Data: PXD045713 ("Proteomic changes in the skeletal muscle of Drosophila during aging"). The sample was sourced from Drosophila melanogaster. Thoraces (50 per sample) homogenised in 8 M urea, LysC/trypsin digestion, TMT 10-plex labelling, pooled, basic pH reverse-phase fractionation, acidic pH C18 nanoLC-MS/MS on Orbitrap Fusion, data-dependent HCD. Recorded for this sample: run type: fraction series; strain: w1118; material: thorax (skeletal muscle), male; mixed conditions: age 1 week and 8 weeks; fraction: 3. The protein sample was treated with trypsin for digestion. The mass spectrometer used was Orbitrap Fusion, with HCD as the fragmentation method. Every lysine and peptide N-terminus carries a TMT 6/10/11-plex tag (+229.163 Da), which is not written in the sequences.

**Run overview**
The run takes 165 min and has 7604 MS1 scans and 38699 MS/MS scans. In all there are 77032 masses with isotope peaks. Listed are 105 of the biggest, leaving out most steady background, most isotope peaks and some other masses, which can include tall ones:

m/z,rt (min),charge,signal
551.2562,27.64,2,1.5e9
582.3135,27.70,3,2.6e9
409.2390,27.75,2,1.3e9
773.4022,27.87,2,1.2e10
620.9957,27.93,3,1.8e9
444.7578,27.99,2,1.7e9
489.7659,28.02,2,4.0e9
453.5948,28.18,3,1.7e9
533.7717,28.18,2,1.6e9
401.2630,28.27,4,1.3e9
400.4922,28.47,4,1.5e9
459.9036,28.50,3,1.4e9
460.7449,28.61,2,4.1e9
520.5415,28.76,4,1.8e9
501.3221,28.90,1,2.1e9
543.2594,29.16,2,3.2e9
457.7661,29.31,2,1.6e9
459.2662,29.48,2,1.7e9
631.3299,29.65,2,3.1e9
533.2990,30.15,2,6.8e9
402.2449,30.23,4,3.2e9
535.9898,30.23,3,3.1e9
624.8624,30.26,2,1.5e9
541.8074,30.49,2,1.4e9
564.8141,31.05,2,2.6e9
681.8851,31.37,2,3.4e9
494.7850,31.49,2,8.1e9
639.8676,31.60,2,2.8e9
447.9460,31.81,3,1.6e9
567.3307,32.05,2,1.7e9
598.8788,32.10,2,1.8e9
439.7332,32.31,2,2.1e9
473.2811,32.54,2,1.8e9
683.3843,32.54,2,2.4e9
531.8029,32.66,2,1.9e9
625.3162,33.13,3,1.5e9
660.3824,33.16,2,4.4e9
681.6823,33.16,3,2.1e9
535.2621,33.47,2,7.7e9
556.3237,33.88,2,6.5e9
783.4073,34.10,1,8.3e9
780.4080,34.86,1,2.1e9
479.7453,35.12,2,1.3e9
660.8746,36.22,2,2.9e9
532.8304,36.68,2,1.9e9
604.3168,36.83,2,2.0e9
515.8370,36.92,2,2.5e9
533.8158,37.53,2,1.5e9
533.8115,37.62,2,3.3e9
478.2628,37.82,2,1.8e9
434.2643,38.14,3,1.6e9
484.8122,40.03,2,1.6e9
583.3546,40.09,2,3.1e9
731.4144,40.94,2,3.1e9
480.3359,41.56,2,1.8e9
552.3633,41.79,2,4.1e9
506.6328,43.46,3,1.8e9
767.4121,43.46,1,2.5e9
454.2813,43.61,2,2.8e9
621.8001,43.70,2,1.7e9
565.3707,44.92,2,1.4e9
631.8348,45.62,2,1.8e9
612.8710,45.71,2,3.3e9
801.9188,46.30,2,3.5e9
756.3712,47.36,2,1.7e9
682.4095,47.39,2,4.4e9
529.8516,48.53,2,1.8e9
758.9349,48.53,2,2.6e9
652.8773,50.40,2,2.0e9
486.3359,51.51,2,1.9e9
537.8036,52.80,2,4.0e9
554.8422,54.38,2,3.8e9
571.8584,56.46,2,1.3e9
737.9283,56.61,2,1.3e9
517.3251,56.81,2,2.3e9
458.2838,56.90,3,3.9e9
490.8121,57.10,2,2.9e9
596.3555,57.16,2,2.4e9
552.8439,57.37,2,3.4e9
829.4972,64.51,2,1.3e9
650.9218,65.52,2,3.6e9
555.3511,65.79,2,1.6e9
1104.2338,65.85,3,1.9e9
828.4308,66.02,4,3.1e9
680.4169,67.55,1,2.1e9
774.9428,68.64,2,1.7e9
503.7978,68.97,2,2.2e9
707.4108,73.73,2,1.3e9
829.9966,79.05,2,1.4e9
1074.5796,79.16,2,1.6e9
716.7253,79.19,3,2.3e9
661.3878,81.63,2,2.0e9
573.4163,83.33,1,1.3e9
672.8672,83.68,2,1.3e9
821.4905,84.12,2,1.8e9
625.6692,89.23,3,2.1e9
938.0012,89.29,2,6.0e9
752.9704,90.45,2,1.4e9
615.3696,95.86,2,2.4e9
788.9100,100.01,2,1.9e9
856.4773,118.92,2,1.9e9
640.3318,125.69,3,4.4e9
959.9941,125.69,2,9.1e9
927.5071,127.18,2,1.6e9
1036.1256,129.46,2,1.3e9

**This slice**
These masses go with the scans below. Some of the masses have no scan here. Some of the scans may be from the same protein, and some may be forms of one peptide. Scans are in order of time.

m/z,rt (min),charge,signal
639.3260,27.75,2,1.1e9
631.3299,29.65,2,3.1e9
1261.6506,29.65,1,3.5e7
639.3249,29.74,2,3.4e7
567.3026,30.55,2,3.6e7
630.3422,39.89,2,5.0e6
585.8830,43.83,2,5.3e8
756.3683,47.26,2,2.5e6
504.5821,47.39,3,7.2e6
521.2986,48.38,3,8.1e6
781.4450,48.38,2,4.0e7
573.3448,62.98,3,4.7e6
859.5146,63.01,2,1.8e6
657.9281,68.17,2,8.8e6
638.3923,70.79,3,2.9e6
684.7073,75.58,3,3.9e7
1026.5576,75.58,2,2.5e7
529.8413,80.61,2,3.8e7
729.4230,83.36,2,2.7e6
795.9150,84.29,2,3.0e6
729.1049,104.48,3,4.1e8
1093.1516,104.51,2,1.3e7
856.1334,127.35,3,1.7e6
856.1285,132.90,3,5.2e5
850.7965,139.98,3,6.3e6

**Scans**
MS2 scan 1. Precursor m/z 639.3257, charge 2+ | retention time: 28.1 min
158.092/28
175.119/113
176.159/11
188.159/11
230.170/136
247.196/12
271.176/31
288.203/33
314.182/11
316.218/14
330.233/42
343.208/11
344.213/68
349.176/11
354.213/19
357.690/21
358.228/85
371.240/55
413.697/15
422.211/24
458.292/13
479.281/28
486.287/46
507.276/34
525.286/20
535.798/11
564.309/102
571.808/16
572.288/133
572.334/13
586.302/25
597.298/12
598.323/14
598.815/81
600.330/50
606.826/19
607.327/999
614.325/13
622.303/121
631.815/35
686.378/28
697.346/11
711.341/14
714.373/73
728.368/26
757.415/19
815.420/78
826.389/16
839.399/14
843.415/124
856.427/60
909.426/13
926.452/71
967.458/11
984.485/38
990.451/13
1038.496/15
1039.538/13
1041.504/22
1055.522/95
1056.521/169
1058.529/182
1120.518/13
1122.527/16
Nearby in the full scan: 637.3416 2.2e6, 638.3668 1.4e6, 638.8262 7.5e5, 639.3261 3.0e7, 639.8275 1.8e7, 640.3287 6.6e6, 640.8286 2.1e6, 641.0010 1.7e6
Assignment: QQNNEM(+15.99)LR - 0.99
Fragment annotation: [(158.092, "y1-NH3"), (175.119, "y1"), (230.170, "whole tag"), (271.176, "y2-NH3"), (288.203, "y2"), (330.233, "a1"), (358.228, "b1"), (371.240, "y3-CH4SO"), (458.292, "a2"), (486.287, "b2"), (572.334, "a3"), (600.330, "b3"), (607.327, "precursor-CH4SO++"), (614.325, "y5-CH4SO"), (686.378, "a4"), (697.346, "b4-NH3"), (714.373, "b4"), (728.368, "y6-CH4SO"), (815.420, "a5"), (826.389, "b5-NH3"), (843.415, "b5"), (856.427, "y7-CH4SO"), (926.452, "b6-CH4SO"), (990.451, "b6"), (1039.538, "b7-CH4SO")]

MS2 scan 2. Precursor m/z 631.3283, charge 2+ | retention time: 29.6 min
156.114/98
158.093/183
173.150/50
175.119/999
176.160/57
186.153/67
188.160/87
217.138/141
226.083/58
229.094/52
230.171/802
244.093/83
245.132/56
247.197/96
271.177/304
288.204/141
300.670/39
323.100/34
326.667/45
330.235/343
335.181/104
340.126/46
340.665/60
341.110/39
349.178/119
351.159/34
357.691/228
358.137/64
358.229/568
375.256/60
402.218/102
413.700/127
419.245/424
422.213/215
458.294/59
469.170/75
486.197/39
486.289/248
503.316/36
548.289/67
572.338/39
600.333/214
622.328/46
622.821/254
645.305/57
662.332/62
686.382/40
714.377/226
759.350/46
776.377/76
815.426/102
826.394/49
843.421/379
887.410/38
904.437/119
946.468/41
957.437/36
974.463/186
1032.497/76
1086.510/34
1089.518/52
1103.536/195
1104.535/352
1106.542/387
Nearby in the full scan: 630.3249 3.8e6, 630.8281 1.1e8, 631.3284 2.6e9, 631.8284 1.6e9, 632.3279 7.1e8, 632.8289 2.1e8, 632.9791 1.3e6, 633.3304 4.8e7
Against scan 1, this peptide measures about 15.99 Da lighter. Recurring here: that scan's b1, b2, b3, b4, b5, y1 and y2. Moved by the same mass: scan 1's b6 to 974.463.
Assignment: QQNNEMLR - 0.99
Fragment annotation: [(158.093, "y1-NH3"), (175.119, "y1"), (217.138, "ML-CO internal"), (226.083, "NE-H2O internal"), (229.094, "NN internal"), (230.171, "whole tag"), (244.093, "NE internal"), (245.132, "ML internal"), (271.177, "y2-NH3"), (288.204, "y2"), (330.235, "a1"), (340.126, "NNE-H2O internal"), (358.137, "NNE internal"), (358.229, "b1"), (402.218, "y3-NH3"), (419.245, "y3"), (458.294, "a2"), (486.197, "QNNE internal"), (486.289, "b2"), (548.289, "y4"), (572.338, "a3"), (600.333, "b3"), (622.328, "precursor-H2O++"), (622.821, "precursor-NH3++"), (645.305, "y5-NH3"), (662.332, "y5"), (686.382, "a4"), (714.377, "b4"), (759.350, "y6-NH3"), (776.377, "y6"), (815.426, "a5"), (826.394, "b5-NH3"), (843.421, "b5"), (887.410, "y7-NH3"), (904.437, "y7"), (946.468, "a6"), (957.437, "b6-NH3"), (974.463, "b6")]

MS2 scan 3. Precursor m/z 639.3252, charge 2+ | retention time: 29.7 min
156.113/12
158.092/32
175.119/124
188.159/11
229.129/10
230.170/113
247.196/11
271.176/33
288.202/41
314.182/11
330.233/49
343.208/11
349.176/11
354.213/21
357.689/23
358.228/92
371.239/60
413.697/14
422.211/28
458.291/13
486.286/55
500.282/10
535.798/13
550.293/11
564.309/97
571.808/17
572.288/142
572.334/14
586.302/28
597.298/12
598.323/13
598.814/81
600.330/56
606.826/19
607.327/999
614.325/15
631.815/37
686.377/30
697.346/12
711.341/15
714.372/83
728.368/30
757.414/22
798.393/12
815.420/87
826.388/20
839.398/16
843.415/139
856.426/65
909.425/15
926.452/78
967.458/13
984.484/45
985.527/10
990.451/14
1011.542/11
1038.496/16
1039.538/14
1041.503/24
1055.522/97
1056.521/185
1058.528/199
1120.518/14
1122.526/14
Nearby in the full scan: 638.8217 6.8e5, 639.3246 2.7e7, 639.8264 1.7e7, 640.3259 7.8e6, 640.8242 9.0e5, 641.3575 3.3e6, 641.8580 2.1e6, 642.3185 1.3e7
Same precursor as scan 1, but 2 min later. The peaks in common include scan 1's b1, b2, b3, b4, b5, b6, y1 and y2.
Assignment: QQNNEM(+15.99)LR - 0.99
Fragment annotation: [(158.092, "y1-NH3"), (175.119, "y1"), (230.170, "whole tag"), (271.176, "y2-NH3"), (288.202, "y2"), (330.233, "a1"), (358.228, "b1"), (371.239, "y3-CH4SO"), (458.291, "a2"), (486.286, "b2"), (500.282, "y4-CH4SO"), (572.334, "a3"), (600.330, "b3"), (607.327, "precursor-CH4SO++"), (614.325, "y5-CH4SO"), (686.377, "a4"), (697.346, "b4-NH3"), (714.372, "b4"), (728.368, "y6-CH4SO"), (815.420, "a5"), (826.388, "b5-NH3"), (843.415, "b5"), (856.426, "y7-CH4SO"), (926.452, "b6-CH4SO"), (990.451, "b6"), (1039.538, "b7-CH4SO")]

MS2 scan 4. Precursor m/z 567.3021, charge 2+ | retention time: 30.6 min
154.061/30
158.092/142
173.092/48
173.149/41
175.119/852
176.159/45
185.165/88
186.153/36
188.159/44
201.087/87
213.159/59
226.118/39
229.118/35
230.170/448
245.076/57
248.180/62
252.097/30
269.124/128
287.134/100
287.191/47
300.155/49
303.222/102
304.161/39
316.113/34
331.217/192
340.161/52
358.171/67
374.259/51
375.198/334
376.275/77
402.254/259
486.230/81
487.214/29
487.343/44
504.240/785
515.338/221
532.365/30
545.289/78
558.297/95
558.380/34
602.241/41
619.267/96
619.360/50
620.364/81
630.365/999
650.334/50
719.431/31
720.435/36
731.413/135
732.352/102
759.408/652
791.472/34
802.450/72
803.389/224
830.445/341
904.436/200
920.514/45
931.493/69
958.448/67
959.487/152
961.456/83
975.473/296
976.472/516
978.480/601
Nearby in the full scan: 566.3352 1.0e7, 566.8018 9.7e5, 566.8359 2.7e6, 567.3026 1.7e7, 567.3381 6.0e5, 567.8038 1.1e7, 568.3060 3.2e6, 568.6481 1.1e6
Assignment: TALDEAER - 0.99
Fragment annotation: [(158.092, "y1-NH3"), (173.092, "EA-CO internal"), (175.119, "y1"), (201.087, "EA internal"), (229.118, "LD internal"), (230.170, "whole tag"), (245.076, "DE internal"), (287.134, "y2-NH3"), (300.155, "ALD internal"), (303.222, "a1"), (304.161, "y2"), (316.113, "DEA internal"), (331.217, "b1"), (358.171, "y3-NH3"), (374.259, "a2"), (375.198, "y3"), (402.254, "b2"), (486.230, "y4-H2O"), (487.214, "y4-NH3"), (487.343, "a3"), (504.240, "y4"), (515.338, "b3"), (558.297, "precursor-H2O++"), (602.241, "y5-NH3"), (619.267, "y5"), (630.365, "b4"), (731.413, "a5"), (732.352, "y6"), (759.408, "b5"), (802.450, "a6"), (803.389, "y7"), (830.445, "b6"), (931.493, "a7"), (959.487, "b7")]

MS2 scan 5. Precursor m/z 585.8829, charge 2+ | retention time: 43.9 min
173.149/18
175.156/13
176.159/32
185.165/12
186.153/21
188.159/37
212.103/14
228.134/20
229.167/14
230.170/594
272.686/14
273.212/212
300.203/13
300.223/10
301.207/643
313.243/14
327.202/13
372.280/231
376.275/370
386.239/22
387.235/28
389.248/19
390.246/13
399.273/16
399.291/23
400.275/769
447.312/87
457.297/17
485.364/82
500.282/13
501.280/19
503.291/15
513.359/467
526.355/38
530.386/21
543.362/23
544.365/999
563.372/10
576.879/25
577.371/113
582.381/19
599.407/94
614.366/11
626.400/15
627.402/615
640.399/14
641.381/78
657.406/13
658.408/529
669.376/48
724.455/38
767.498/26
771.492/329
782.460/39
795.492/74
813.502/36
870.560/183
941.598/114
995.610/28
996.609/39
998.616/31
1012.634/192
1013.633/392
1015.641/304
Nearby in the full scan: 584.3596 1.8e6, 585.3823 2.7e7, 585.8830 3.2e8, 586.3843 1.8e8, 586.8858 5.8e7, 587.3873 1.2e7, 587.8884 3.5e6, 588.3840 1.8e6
Assignment: AVINPAK - 0.99
Fragment annotation: [(212.103, "NP internal"), (228.134, "IN internal"), (230.170, "whole tag"), (273.212, "a1"), (301.207, "b1"), (327.202, "VIN internal"), (372.280, "a2"), (376.275, "y1"), (400.275, "b2"), (447.312, "y2"), (485.364, "a3"), (513.359, "b3"), (526.355, "y3-H2O"), (544.365, "y3"), (576.879, "precursor-H2O++"), (577.371, "precursor-NH3++"), (599.407, "a4"), (627.402, "b4"), (640.399, "y4-H2O"), (641.381, "y4-NH3"), (658.408, "y4"), (724.455, "b5"), (767.498, "a6"), (771.492, "y5"), (795.492, "b6"), (870.560, "y6")]

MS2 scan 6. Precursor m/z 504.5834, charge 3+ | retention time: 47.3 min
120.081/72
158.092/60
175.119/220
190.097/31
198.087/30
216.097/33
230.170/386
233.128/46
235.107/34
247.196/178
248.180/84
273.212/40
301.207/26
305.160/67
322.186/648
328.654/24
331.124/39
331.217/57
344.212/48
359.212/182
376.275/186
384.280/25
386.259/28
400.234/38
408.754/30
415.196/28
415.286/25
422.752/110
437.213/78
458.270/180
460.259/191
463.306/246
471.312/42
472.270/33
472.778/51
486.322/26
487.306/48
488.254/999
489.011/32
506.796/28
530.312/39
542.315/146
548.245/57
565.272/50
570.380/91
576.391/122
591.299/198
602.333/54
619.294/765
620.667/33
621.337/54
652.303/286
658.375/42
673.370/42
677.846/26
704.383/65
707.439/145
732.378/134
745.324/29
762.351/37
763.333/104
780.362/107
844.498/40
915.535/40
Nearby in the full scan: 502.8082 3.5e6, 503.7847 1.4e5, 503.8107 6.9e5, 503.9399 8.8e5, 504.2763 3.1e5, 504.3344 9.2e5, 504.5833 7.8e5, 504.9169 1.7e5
Assignment: EEMLQSQDFR - 0.99
Fragment annotation: [(120.081, "imm(F)"), (158.092, "y1-NH3"), (175.119, "y1"), (198.087, "QS-H2O internal"), (216.097, "QS internal"), (230.170, "whole tag"), (305.160, "y2-NH3"), (322.186, "y2"), (331.124, "SQD internal"), (331.217, "a1"), (359.212, "b1"), (437.213, "y3"), (460.259, "a2"), (488.254, "b2"), (548.245, "y4-NH3"), (565.272, "y4"), (591.299, "a3"), (619.294, "b3"), (652.303, "y5"), (704.383, "a4"), (732.378, "b4"), (762.351, "y6-H2O"), (763.333, "y6-NH3"), (780.362, "y6")]

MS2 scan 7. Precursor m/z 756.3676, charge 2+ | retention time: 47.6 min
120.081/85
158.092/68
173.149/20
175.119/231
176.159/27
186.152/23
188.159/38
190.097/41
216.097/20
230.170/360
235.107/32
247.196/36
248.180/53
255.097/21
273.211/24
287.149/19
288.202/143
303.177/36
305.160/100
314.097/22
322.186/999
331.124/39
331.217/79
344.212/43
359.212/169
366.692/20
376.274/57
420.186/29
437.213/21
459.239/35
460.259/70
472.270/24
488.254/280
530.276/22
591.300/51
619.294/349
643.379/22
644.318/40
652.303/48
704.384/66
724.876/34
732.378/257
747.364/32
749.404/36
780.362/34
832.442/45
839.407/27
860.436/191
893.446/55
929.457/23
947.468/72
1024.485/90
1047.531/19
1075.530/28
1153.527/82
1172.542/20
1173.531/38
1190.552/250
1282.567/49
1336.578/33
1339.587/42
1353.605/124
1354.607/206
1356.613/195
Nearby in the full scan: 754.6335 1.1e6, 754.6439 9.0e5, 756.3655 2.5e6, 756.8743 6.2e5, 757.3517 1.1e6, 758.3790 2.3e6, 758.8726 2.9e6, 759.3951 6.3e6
Same neutral mass as scan 6, at another charge and at about the same time. Shared peaks include that scan's b2, b3, b4, y1, y2, y3, y5 and y6.
Assignment: EEMLQSQDFR - 0.99
Fragment annotation: [(120.081, "imm(F)"), (158.092, "y1-NH3"), (175.119, "y1"), (216.097, "QS internal"), (230.170, "whole tag"), (305.160, "y2-NH3"), (322.186, "y2"), (331.124, "SQD internal"), (331.217, "a1"), (359.212, "b1"), (420.186, "y3-NH3"), (437.213, "y3"), (460.259, "a2"), (488.254, "b2"), (591.300, "a3"), (619.294, "b3"), (652.303, "y5"), (704.384, "a4"), (732.378, "b4"), (747.364, "precursor-H2O++"), (780.362, "y6"), (832.442, "a5"), (860.436, "b5"), (893.446, "y7"), (929.457, "b6-H2O"), (947.468, "b6"), (1024.485, "y8"), (1047.531, "a7"), (1075.530, "b7"), (1153.527, "y9"), (1172.542, "b8-H2O"), (1173.531, "b8-NH3"), (1190.552, "b8")]

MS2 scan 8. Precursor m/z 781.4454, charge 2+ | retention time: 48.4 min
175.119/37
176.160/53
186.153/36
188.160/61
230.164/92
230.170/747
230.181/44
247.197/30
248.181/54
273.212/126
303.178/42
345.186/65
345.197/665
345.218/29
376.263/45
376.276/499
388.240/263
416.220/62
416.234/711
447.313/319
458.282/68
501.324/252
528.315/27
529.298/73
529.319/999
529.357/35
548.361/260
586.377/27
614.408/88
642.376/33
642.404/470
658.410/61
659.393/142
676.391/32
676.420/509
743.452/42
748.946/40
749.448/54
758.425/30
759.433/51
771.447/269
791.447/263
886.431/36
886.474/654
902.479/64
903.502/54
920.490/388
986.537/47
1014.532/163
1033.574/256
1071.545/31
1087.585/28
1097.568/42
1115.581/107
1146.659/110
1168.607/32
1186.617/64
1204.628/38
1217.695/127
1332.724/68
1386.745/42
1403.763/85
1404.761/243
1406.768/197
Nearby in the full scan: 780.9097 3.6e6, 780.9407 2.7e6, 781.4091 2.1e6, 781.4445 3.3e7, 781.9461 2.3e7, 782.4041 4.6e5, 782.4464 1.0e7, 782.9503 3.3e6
Assignment: DALIEDQTAK - 0.99
Fragment annotation: [(230.170, "whole tag"), (345.197, "b1"), (376.276, "y1"), (388.240, "a2"), (416.234, "b2"), (447.313, "y2"), (501.324, "a3"), (529.319, "b3"), (548.361, "y3"), (614.408, "a4"), (642.404, "b4"), (658.410, "y4-H2O"), (659.393, "y4-NH3"), (676.420, "y4"), (743.452, "a5"), (771.447, "b5"), (791.447, "y5"), (886.474, "b6"), (902.479, "y6-H2O"), (920.490, "y6"), (986.537, "a7"), (1014.532, "b7"), (1033.574, "y7"), (1087.585, "a8"), (1097.568, "b8-H2O"), (1115.581, "b8"), (1146.659, "y8"), (1168.607, "b9-H2O"), (1186.617, "b9"), (1217.695, "y9")]

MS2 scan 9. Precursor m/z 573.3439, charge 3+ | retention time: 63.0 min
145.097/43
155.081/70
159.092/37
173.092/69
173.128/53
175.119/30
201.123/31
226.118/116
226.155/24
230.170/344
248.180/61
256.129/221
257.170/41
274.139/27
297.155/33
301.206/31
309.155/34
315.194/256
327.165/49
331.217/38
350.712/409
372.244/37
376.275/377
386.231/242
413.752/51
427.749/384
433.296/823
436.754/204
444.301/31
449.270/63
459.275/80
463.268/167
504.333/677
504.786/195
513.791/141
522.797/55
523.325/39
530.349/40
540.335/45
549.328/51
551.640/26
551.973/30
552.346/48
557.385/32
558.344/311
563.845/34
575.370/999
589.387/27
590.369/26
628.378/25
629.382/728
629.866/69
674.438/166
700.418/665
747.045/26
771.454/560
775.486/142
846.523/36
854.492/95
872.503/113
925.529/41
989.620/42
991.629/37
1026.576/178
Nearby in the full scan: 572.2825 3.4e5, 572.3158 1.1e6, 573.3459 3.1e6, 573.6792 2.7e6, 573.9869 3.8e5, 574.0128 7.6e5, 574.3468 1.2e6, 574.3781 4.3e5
Assignment: AASVAAATATVAAGK - 0.99
Fragment annotation: [(145.097, "AT-CO internal"), (155.081, "AT-H2O internal"), (173.092, "AT internal"), (173.128, "TV-CO internal"), (201.123, "TV internal"), (230.170, "whole tag"), (256.129, "TAT-H2O internal"), (274.139, "TAT internal"), (301.206, "b1"), (372.244, "b2"), (376.275, "y1"), (433.296, "y2"), (459.275, "b3"), (504.333, "y3"), (530.349, "a4"), (540.335, "b4-H2O"), (558.344, "b4"), (575.370, "y4"), (629.382, "b5"), (674.438, "y5"), (700.418, "b6"), (771.454, "b7"), (775.486, "y6"), (846.523, "y7"), (854.492, "b8-H2O"), (872.503, "b8"), (925.529, "b9-H2O"), (1026.576, "b10-H2O")]

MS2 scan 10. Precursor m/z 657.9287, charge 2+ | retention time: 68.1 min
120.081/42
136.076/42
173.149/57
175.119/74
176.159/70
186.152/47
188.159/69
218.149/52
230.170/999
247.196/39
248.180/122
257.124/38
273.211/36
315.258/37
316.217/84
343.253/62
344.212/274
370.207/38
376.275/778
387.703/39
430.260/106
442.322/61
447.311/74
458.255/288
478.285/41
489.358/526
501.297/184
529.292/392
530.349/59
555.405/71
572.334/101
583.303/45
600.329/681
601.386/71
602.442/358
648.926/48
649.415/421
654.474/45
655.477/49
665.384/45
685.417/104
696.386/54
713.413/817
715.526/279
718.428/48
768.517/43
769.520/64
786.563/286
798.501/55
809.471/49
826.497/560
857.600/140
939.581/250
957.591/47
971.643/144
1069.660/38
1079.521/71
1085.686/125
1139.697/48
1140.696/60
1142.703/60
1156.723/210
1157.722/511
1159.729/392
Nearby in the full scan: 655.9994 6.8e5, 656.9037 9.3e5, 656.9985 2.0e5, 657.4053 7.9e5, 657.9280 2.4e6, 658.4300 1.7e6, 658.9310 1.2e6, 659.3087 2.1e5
Assignment: NNAALILK - 0.99
Fragment annotation: [(230.170, "whole tag"), (257.124, "NAA internal"), (316.217, "a1"), (344.212, "b1"), (370.207, "NAAL internal"), (376.275, "y1"), (430.260, "a2"), (458.255, "b2"), (489.358, "y2"), (501.297, "a3"), (529.292, "b3"), (572.334, "a4"), (583.303, "b4-NH3"), (600.329, "b4"), (602.442, "y3"), (648.926, "precursor-H2O++"), (649.415, "precursor-NH3++"), (685.417, "a5"), (696.386, "b5-NH3"), (713.413, "b5"), (715.526, "y4"), (786.563, "y5"), (798.501, "a6"), (809.471, "b6-NH3"), (826.497, "b6"), (857.600, "y6"), (939.581, "b7"), (971.643, "y7")]

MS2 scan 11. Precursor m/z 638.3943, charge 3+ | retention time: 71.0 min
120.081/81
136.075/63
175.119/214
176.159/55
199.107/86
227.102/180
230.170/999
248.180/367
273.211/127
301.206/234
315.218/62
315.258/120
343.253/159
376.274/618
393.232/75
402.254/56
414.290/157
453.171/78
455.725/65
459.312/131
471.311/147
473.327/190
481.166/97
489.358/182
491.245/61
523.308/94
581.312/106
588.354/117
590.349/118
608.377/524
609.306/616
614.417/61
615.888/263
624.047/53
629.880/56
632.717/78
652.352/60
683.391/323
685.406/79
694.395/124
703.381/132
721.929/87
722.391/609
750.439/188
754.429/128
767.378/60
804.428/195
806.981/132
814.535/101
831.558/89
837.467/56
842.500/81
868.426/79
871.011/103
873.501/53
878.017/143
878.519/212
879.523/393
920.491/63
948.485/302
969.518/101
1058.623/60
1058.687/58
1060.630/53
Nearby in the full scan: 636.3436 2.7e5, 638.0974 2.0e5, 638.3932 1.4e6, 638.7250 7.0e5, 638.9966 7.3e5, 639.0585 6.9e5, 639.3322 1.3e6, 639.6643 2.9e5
Assignment: ALGPDATNLSLVKR - 0.90
Fragment annotation: [(175.119, "y1"), (230.170, "whole tag"), (273.211, "a1"), (301.206, "b1"), (414.290, "b2"), (471.311, "b3"), (614.417, "y3-NH3"), (615.888, "y9++"), (632.717, "precursor-NH3+++"), (683.391, "b5"), (721.929, "y11++"), (750.439, "y12++"), (754.429, "b6"), (806.981, "y13++"), (814.535, "y5-NH3"), (831.558, "y5"), (837.467, "b7-H2O"), (969.518, "b8"), (1058.687, "y7")]

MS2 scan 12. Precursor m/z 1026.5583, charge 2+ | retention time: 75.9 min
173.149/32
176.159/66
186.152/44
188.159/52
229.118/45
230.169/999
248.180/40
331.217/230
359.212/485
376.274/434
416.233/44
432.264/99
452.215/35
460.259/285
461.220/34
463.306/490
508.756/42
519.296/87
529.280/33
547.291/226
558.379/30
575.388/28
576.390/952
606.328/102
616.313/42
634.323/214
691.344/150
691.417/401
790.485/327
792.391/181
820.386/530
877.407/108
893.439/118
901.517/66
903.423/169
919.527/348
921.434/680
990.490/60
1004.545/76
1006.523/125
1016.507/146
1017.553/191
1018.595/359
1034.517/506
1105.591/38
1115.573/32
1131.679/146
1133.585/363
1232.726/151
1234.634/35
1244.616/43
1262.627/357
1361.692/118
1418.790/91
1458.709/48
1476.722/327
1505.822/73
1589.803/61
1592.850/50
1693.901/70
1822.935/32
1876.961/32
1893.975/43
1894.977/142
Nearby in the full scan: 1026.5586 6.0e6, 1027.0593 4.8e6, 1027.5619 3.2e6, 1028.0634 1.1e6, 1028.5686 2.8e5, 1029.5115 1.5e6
Assignment: ETSSGETIVEVDLSK - 0.99
Fragment annotation: [(229.118, "VE internal"), (230.169, "whole tag"), (331.217, "a1"), (359.212, "b1"), (376.274, "y1"), (432.264, "a2"), (460.259, "b2"), (463.306, "y2"), (519.296, "a3"), (529.280, "b3-H2O"), (547.291, "b3"), (558.379, "y3-H2O"), (576.390, "y3"), (606.328, "a4"), (616.313, "b4-H2O"), (634.323, "b4"), (691.344, "b5"), (691.417, "y4"), (790.485, "y5"), (792.391, "a6"), (820.386, "b6"), (893.439, "a7"), (901.517, "y6-H2O"), (903.423, "b7-H2O"), (919.527, "y6"), (921.434, "b7"), (1006.523, "a8"), (1016.507, "b8-H2O"), (1017.553, "precursor-H2O++"), (1018.595, "y7"), (1034.517, "b8"), (1105.591, "a9"), (1115.573, "b9-H2O"), (1131.679, "y8"), (1133.585, "b9"), (1232.726, "y9"), (1234.634, "a10"), (1244.616, "b10-H2O"), (1262.627, "b10"), (1361.692, "b11"), (1418.790, "y11"), (1458.709, "b12-H2O"), (1476.722, "b12"), (1505.822, "y12"), (1589.803, "b13"), (1592.850, "y13"), (1693.901, "y14")]

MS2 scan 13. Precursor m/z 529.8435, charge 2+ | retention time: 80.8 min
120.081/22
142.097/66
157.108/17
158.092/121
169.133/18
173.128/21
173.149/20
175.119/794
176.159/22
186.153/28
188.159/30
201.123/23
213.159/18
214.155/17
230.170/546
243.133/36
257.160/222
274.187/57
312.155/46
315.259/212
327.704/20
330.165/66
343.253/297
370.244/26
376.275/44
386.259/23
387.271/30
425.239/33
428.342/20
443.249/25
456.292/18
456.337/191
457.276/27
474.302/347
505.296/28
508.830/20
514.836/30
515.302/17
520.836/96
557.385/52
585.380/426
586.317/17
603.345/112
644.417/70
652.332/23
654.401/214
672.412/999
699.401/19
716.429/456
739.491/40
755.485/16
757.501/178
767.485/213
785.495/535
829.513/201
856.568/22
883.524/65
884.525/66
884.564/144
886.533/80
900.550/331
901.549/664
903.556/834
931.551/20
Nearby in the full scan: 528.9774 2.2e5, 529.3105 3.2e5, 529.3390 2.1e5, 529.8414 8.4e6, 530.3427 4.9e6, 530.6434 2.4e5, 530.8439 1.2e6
Assignment: ILESIVR - 0.99
Fragment annotation: [(157.108, "y1-H2O"), (158.092, "y1-NH3"), (173.128, "SI-CO internal"), (175.119, "y1"), (201.123, "SI internal"), (213.159, "IV internal"), (230.170, "whole tag"), (243.133, "LE internal"), (257.160, "y2-NH3"), (274.187, "y2"), (312.155, "LES-H2O internal"), (315.259, "a1"), (330.165, "LES internal"), (343.253, "b1"), (370.244, "y3-NH3"), (387.271, "y3"), (428.342, "a2"), (443.249, "LESI internal"), (456.292, "y4-H2O"), (456.337, "b2"), (457.276, "y4-NH3"), (474.302, "y4"), (520.836, "precursor-H2O++"), (557.385, "a3"), (585.380, "b3"), (586.317, "y5-NH3"), (603.345, "y5"), (644.417, "a4"), (654.401, "b4-H2O"), (672.412, "b4"), (699.401, "y6-NH3"), (716.429, "y6"), (757.501, "a5"), (767.485, "b5-H2O"), (785.495, "b5"), (856.568, "a6"), (884.564, "b6")]

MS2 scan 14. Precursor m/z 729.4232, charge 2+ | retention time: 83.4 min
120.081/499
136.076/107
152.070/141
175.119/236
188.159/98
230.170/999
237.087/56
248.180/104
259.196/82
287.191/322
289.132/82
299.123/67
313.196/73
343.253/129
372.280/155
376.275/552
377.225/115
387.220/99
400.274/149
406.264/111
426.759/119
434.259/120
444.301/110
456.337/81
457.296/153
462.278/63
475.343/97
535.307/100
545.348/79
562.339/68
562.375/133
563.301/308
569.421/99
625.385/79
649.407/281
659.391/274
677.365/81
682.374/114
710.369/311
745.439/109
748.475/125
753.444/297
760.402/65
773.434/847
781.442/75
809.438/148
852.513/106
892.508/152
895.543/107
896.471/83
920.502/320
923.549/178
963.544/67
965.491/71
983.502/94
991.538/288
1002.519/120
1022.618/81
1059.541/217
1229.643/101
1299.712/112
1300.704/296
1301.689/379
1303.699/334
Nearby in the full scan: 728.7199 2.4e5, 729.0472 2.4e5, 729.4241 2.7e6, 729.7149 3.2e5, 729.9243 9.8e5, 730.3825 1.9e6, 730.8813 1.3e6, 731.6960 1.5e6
Assignment: GFEFVSSVK - 0.99
Fragment annotation: [(120.081, "imm(F)"), (230.170, "whole tag"), (259.196, "a1"), (287.191, "b1"), (376.275, "y1"), (406.264, "a2"), (434.259, "b2"), (475.343, "y2"), (535.307, "a3"), (545.348, "y3-NH3"), (562.375, "y3"), (563.301, "b3"), (649.407, "y4"), (682.374, "a4"), (710.369, "b4"), (748.475, "y5"), (781.442, "a5"), (809.438, "b5"), (895.543, "y6"), (896.471, "b6"), (965.491, "b7-H2O"), (983.502, "b7")]

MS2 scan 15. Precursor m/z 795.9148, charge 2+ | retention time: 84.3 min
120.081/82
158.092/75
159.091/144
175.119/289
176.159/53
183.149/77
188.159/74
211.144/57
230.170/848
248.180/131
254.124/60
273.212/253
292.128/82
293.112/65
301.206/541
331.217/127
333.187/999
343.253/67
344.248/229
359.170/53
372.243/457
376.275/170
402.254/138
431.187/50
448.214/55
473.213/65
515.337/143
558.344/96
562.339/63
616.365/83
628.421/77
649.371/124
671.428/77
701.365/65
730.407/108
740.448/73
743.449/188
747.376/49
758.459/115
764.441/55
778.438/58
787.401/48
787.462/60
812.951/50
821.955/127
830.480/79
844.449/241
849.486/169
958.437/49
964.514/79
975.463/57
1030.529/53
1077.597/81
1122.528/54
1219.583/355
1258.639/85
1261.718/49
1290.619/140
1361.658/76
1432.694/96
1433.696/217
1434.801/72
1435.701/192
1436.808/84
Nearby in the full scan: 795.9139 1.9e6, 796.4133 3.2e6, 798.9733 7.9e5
Assignment: AAPFNNWLDGTR - 0.99
Fragment annotation: [(120.081, "imm(F)"), (158.092, "y1-NH3"), (159.091, "imm(W)"), (175.119, "y1"), (230.170, "whole tag"), (273.212, "a1"), (301.206, "b1"), (333.187, "y3"), (344.248, "a2"), (359.170, "PFN internal"), (372.243, "b2"), (431.187, "y4-NH3"), (448.214, "y4"), (473.213, "PFNN internal"), (616.365, "b4"), (730.407, "b5"), (747.376, "y6"), (787.401, "precursor-NH3++"), (844.449, "b6"), (958.437, "y8-NH3"), (975.463, "y8"), (1030.529, "b7"), (1122.528, "y9"), (1219.583, "y10"), (1258.639, "b9"), (1290.619, "y11")]
Another precursor seems to contribute: TALLDSLSGEK [z=2] - y1 376.275, b2 402.254, b3 515.337, y3 562.339, b4 628.421, y4 649.371, b5 743.449, b6 830.480, y6 849.486, y7 964.514, y8 1077.597, y10 1261.718

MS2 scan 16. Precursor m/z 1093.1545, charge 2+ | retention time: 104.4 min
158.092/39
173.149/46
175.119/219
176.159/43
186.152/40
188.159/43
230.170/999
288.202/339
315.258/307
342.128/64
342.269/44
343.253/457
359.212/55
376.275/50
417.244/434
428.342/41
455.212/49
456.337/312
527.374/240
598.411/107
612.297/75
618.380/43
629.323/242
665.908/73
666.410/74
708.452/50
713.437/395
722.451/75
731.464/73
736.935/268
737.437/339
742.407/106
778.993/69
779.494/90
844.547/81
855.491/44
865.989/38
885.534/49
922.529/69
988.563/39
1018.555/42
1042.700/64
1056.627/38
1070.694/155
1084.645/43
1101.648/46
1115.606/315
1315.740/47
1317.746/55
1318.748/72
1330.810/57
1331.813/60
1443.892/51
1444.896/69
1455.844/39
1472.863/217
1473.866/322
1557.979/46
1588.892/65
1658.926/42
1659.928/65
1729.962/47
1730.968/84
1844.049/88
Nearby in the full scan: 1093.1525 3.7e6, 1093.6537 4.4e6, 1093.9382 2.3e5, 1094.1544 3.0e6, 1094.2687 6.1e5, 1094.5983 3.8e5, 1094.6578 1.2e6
Assignment: ILAADKPYILPDELR - 0.99
Fragment annotation: [(158.092, "y1-NH3"), (175.119, "y1"), (230.170, "whole tag"), (288.202, "y2"), (315.258, "a1"), (342.128, "PDE internal"), (343.253, "b1"), (417.244, "y3"), (428.342, "a2"), (455.212, "LPDE internal"), (456.337, "b2"), (527.374, "b3"), (598.411, "b4"), (612.297, "y5-NH3"), (618.380, "KPY internal"), (629.323, "y5"), (665.908, "b8++"), (666.410, "b8++ isotope"), (713.437, "b5"), (722.451, "b9++"), (731.464, "KPYI internal"), (736.935, "y10++"), (737.437, "y10++ isotope"), (742.407, "y6"), (778.993, "b10++"), (779.494, "b10++ isotope"), (855.491, "y7"), (1018.555, "y8"), (1042.700, "a6"), (1070.694, "b6"), (1084.645, "precursor-NH3++"), (1115.606, "y9"), (1330.810, "b8"), (1331.813, "b8 isotope"), (1443.892, "b9"), (1444.896, "b9 isotope"), (1455.844, "y10-NH3"), (1472.863, "y10"), (1473.866, "y10 isotope"), (1658.926, "y12"), (1659.928, "y12 isotope"), (1729.962, "y13"), (1730.968, "y13 isotope")]

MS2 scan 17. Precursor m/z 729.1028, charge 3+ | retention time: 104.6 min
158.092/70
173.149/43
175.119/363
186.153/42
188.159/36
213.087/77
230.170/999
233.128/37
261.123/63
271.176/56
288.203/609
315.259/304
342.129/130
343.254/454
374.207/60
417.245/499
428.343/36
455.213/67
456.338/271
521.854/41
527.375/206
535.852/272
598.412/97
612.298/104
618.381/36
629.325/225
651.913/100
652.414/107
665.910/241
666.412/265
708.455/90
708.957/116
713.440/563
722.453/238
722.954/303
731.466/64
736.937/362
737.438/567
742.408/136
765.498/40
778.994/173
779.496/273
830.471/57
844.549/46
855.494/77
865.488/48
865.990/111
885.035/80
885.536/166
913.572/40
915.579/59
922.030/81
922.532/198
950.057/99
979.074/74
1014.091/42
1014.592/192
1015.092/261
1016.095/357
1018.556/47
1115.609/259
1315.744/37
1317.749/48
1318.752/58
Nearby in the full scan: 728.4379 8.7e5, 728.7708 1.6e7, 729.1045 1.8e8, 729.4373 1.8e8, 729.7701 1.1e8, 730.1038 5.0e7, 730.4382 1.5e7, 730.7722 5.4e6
The same neutral mass as scan 16, at another charge and at about the same time. Shared peaks include that scan's y2, y3, y5, y6, y7, y8, y9 and y10++.
Assignment: ILAADKPYILPDELR - 0.99
Fragment annotation: [(158.092, "y1-NH3"), (175.119, "y1"), (213.087, "PD internal"), (230.170, "whole tag"), (233.128, "PY-CO internal"), (261.123, "PY internal"), (271.176, "y2-NH3"), (288.203, "y2"), (315.259, "a1"), (342.129, "PDE internal"), (343.254, "b1"), (374.207, "PYI internal"), (417.245, "y3"), (428.343, "a2"), (455.213, "LPDE internal"), (456.338, "b2"), (527.375, "b3"), (535.852, "b6++"), (598.412, "b4"), (612.298, "y5-NH3"), (618.381, "KPY internal"), (629.325, "y5"), (665.910, "b8++"), (666.412, "b8++ isotope"), (713.440, "b5"), (722.453, "b9++"), (722.954, "b9++ isotope"), (731.466, "KPYI internal"), (736.937, "y10++"), (737.438, "y10++ isotope"), (742.408, "y6"), (778.994, "b10++"), (779.496, "b10++ isotope"), (855.494, "y7"), (865.488, "y13++"), (885.035, "b12++"), (885.536, "b12++ isotope"), (922.030, "y14++"), (1018.556, "y8"), (1115.609, "y9")]

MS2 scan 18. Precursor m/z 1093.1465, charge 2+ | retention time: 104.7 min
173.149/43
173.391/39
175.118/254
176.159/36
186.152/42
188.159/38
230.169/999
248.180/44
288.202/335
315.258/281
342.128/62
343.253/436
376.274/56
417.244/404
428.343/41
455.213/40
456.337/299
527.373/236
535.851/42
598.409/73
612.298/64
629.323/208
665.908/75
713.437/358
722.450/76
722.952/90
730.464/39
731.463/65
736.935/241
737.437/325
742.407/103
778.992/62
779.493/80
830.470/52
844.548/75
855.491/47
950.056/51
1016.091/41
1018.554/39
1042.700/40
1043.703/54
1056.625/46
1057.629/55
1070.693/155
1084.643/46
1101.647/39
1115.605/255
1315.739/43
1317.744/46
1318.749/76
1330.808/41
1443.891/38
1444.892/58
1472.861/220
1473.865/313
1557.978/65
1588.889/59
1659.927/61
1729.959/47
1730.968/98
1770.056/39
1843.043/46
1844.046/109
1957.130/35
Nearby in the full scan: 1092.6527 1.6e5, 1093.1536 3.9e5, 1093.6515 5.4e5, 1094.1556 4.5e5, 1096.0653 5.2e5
The same neutral mass as scan 17, at another charge and at about the same time. Recurring here: that scan's y2, y3, y5, y6, y7, y8, y9 and y10++.
Assignment: ILAADKPYILPDELR - 0.99
Fragment annotation: [(175.118, "y1"), (230.169, "whole tag"), (288.202, "y2"), (315.258, "a1"), (342.128, "PDE internal"), (343.253, "b1"), (417.244, "y3"), (428.343, "a2"), (455.213, "LPDE internal"), (456.337, "b2"), (527.373, "b3"), (598.409, "b4"), (612.298, "y5-NH3"), (629.323, "y5"), (665.908, "b8++"), (713.437, "b5"), (722.450, "b9++"), (722.952, "b9++ isotope"), (731.463, "KPYI internal"), (736.935, "y10++"), (737.437, "y10++ isotope"), (742.407, "y6"), (778.992, "b10++"), (779.493, "b10++ isotope"), (855.491, "y7"), (1018.554, "y8"), (1042.700, "a6"), (1070.693, "b6"), (1084.643, "precursor-NH3++"), (1115.605, "y9"), (1330.808, "b8"), (1443.891, "b9"), (1444.892, "b9 isotope"), (1472.861, "y10"), (1473.865, "y10 isotope"), (1729.959, "y13"), (1843.043, "y14")]

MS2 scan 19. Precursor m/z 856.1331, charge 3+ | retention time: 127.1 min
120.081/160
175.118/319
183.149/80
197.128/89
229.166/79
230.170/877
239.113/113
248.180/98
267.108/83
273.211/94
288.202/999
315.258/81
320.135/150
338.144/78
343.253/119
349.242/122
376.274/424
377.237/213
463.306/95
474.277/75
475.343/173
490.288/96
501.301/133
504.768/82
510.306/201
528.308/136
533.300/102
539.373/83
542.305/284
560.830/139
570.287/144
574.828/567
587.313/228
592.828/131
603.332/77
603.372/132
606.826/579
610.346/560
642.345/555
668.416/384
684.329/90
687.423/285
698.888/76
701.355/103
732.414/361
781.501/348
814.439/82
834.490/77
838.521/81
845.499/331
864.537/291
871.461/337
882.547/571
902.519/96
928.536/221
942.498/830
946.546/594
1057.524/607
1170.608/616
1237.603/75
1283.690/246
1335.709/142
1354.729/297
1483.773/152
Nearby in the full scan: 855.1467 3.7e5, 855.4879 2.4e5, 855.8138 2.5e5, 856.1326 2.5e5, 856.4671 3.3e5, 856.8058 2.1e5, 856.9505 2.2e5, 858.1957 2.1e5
Assignment: M(+15.99)LLELTHEAIIDAGLNPSDLR - 0.90
Fragment annotation: [(175.118, "y1"), (230.170, "whole tag"), (239.113, "TH internal"), (267.108, "HE internal"), (288.202, "y2"), (320.135, "HEA-H2O internal"), (338.144, "HEA internal"), (490.288, "b2"), (533.300, "b7-H2O++"), (539.373, "b3-CH4SO"), (542.305, "b7++"), (570.287, "y5-NH3"), (587.313, "y5"), (603.372, "b3"), (606.826, "b8++"), (642.345, "b9++"), (668.416, "b4-CH4SO"), (684.329, "y6-NH3"), (698.888, "b10++"), (701.355, "y6"), (732.414, "b4"), (781.501, "b5-CH4SO"), (814.439, "y7"), (845.499, "b5"), (871.461, "y8"), (882.547, "b6-CH4SO"), (928.536, "b6-H2O"), (942.498, "y9"), (946.546, "b6"), (1057.524, "y10"), (1170.608, "y11"), (1283.690, "b9"), (1354.729, "y13"), (1483.773, "y14")]

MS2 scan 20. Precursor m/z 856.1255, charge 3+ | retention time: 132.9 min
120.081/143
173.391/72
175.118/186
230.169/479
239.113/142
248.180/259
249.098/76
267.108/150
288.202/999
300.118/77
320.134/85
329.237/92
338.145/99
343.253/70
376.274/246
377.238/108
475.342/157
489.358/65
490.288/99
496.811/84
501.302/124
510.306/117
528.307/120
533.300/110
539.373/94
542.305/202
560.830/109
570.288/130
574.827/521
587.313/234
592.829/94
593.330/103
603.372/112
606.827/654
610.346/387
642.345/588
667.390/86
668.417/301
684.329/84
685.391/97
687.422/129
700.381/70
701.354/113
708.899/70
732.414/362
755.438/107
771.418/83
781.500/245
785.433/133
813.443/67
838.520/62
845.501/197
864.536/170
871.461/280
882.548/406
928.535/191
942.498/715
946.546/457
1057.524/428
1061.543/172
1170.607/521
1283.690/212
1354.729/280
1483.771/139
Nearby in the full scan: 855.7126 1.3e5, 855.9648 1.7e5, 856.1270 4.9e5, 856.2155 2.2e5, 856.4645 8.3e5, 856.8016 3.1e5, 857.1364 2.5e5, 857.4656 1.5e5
Same precursor as scan 19, but 6 min later. Recurring here: scan 19's y5, y6, y8, y9, y10, y11, y13 and y14.
Assignment: M(+15.99)LLELTHEAIIDAGLNPSDLR - 0.99
Fragment annotation: [(175.118, "y1"), (230.169, "whole tag"), (239.113, "TH internal"), (249.098, "HE-H2O internal"), (267.108, "HE internal"), (288.202, "y2"), (300.118, "PSD internal"), (320.134, "HEA-H2O internal"), (338.145, "HEA internal"), (490.288, "b2"), (533.300, "b7-H2O++"), (539.373, "b3-CH4SO"), (542.305, "b7++"), (570.288, "y5-NH3"), (587.313, "y5"), (603.372, "b3"), (606.827, "b8++"), (642.345, "b9++"), (668.417, "b4-CH4SO"), (684.329, "y6-NH3"), (701.354, "y6"), (732.414, "b4"), (781.500, "b5-CH4SO"), (845.501, "b5"), (871.461, "y8"), (882.548, "b6-CH4SO"), (928.535, "b6-H2O"), (942.498, "y9"), (946.546, "b6"), (1057.524, "y10"), (1170.607, "y11"), (1283.690, "b9"), (1354.729, "y13"), (1483.771, "y14")]

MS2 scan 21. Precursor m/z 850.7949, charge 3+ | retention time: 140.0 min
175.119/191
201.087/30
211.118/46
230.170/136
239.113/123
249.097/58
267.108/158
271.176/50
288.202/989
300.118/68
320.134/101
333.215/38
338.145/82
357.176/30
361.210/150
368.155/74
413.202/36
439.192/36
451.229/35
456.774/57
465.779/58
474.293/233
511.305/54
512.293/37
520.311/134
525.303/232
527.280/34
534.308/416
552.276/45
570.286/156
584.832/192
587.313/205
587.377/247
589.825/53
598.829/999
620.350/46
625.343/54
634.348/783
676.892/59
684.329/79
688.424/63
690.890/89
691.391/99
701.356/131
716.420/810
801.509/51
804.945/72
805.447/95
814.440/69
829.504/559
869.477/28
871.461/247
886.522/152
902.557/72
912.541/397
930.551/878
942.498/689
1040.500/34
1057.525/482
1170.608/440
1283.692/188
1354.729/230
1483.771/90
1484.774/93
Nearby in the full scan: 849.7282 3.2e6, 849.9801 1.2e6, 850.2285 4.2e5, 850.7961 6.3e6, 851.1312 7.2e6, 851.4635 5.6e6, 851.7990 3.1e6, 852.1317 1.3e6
Against scan 20, the neutral mass is about 15.99 Da lighter. Recurring here: scan 20's y5, y6, y8, y9, y10, y11, y13 and y14. Moved by the same mass: scan 20's b2 to 474.293, b3 to 587.377, b4 to 716.420, b5 to 829.504, b6 to 930.551.
Assignment: MLLELTHEAIIDAGLNPSDLR - 0.99
Fragment annotation: [(175.119, "y1"), (201.087, "EA internal"), (211.118, "TH-CO internal"), (230.170, "whole tag"), (239.113, "TH internal"), (249.097, "HE-H2O internal"), (267.108, "HE internal"), (271.176, "y2-NH3"), (288.202, "y2"), (300.118, "PSD internal"), (320.134, "HEA-H2O internal"), (333.215, "a1"), (338.145, "HEA internal"), (357.176, "IDAG internal"), (361.210, "b1"), (368.155, "THE internal"), (413.202, "PSDL internal"), (439.192, "THEA internal"), (451.229, "HEAI internal"), (474.293, "b2"), (525.303, "b7-H2O++"), (534.308, "b7++"), (570.286, "y5-NH3"), (587.313, "y5"), (587.377, "b3"), (589.825, "b8-H2O++"), (598.829, "b8++"), (625.343, "b9-H2O++"), (634.348, "b9++"), (684.329, "y6-NH3"), (688.424, "a4"), (690.890, "b10++"), (691.391, "b10++ isotope"), (701.356, "y6"), (716.420, "b4"), (801.509, "a5"), (804.945, "b12++"), (805.447, "b12++ isotope"), (814.440, "y7"), (829.504, "b5"), (871.461, "y8"), (902.557, "a6"), (912.541, "b6-H2O"), (930.551, "b6"), (942.498, "y9"), (1040.500, "y10-NH3"), (1057.525, "y10"), (1170.608, "y11"), (1283.692, "y12"), (1354.729, "y13"), (1483.771, "y14"), (1484.774, "y14 isotope")]

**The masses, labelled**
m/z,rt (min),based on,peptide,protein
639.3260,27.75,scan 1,QQNNEM(+15.99)LR,Actn
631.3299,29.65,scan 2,QQNNEMLR,Actn
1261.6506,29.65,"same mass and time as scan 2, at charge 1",QQNNEMLR,Actn
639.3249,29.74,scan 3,QQNNEM(+15.99)LR,Actn
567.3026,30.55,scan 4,TALDEAER,Actn
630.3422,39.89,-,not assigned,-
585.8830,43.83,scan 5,AVINPAK,FASN1
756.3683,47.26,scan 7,EEMLQSQDFR,Actn
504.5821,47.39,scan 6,EEMLQSQDFR,Actn
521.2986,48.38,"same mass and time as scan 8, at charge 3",DALIEDQTAK,FASN1
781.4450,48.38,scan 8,DALIEDQTAK,FASN1
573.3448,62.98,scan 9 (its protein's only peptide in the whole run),AASVAAATATVAAGK,GlyT (rests on one peptide)
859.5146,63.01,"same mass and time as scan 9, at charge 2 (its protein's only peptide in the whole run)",AASVAAATATVAAGK,GlyT (rests on one peptide)
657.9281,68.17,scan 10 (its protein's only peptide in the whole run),NNAALILK,GMF (rests on one peptide)
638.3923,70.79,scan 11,ALGPDATNLSLVKR,FASN1
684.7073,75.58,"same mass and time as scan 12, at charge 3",ETSSGETIVEVDLSK,FASN1
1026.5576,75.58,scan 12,ETSSGETIVEVDLSK,FASN1
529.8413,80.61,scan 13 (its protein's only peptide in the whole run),ILESIVR,cdm (rests on one peptide)
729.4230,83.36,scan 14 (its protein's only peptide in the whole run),GFEFVSSVK,Rs1 (rests on one peptide)
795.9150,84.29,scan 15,AAPFNNWLDGTR,Actn
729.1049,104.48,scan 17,ILAADKPYILPDELR,Actn
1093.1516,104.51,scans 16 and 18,ILAADKPYILPDELR,Actn
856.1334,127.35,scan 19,M(+15.99)LLELTHEAIIDAGLNPSDLR,FASN1
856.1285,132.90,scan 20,M(+15.99)LLELTHEAIIDAGLNPSDLR,FASN1
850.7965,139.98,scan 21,MLLELTHEAIIDAGLNPSDLR,FASN1

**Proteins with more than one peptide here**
- Scans 1, 2, 3, 4, 6, 7, 15, 16, 17 and 18: 5 peptides of Alpha-actinin, sarcomeric (Actn, P18091). These scans cover residues 446-455, 527-534, 550-561, 657-664 and 867-881 of its 924 residues.
- Scans 5, 8, 11, 12, 19, 20 and 21: 5 peptides of Fatty acid synthase (FASN1, B7Z001). These scans cover residues 221-241, 914-927, 990-1004, 1188-1194 and 2006-2015 of its 2540 residues.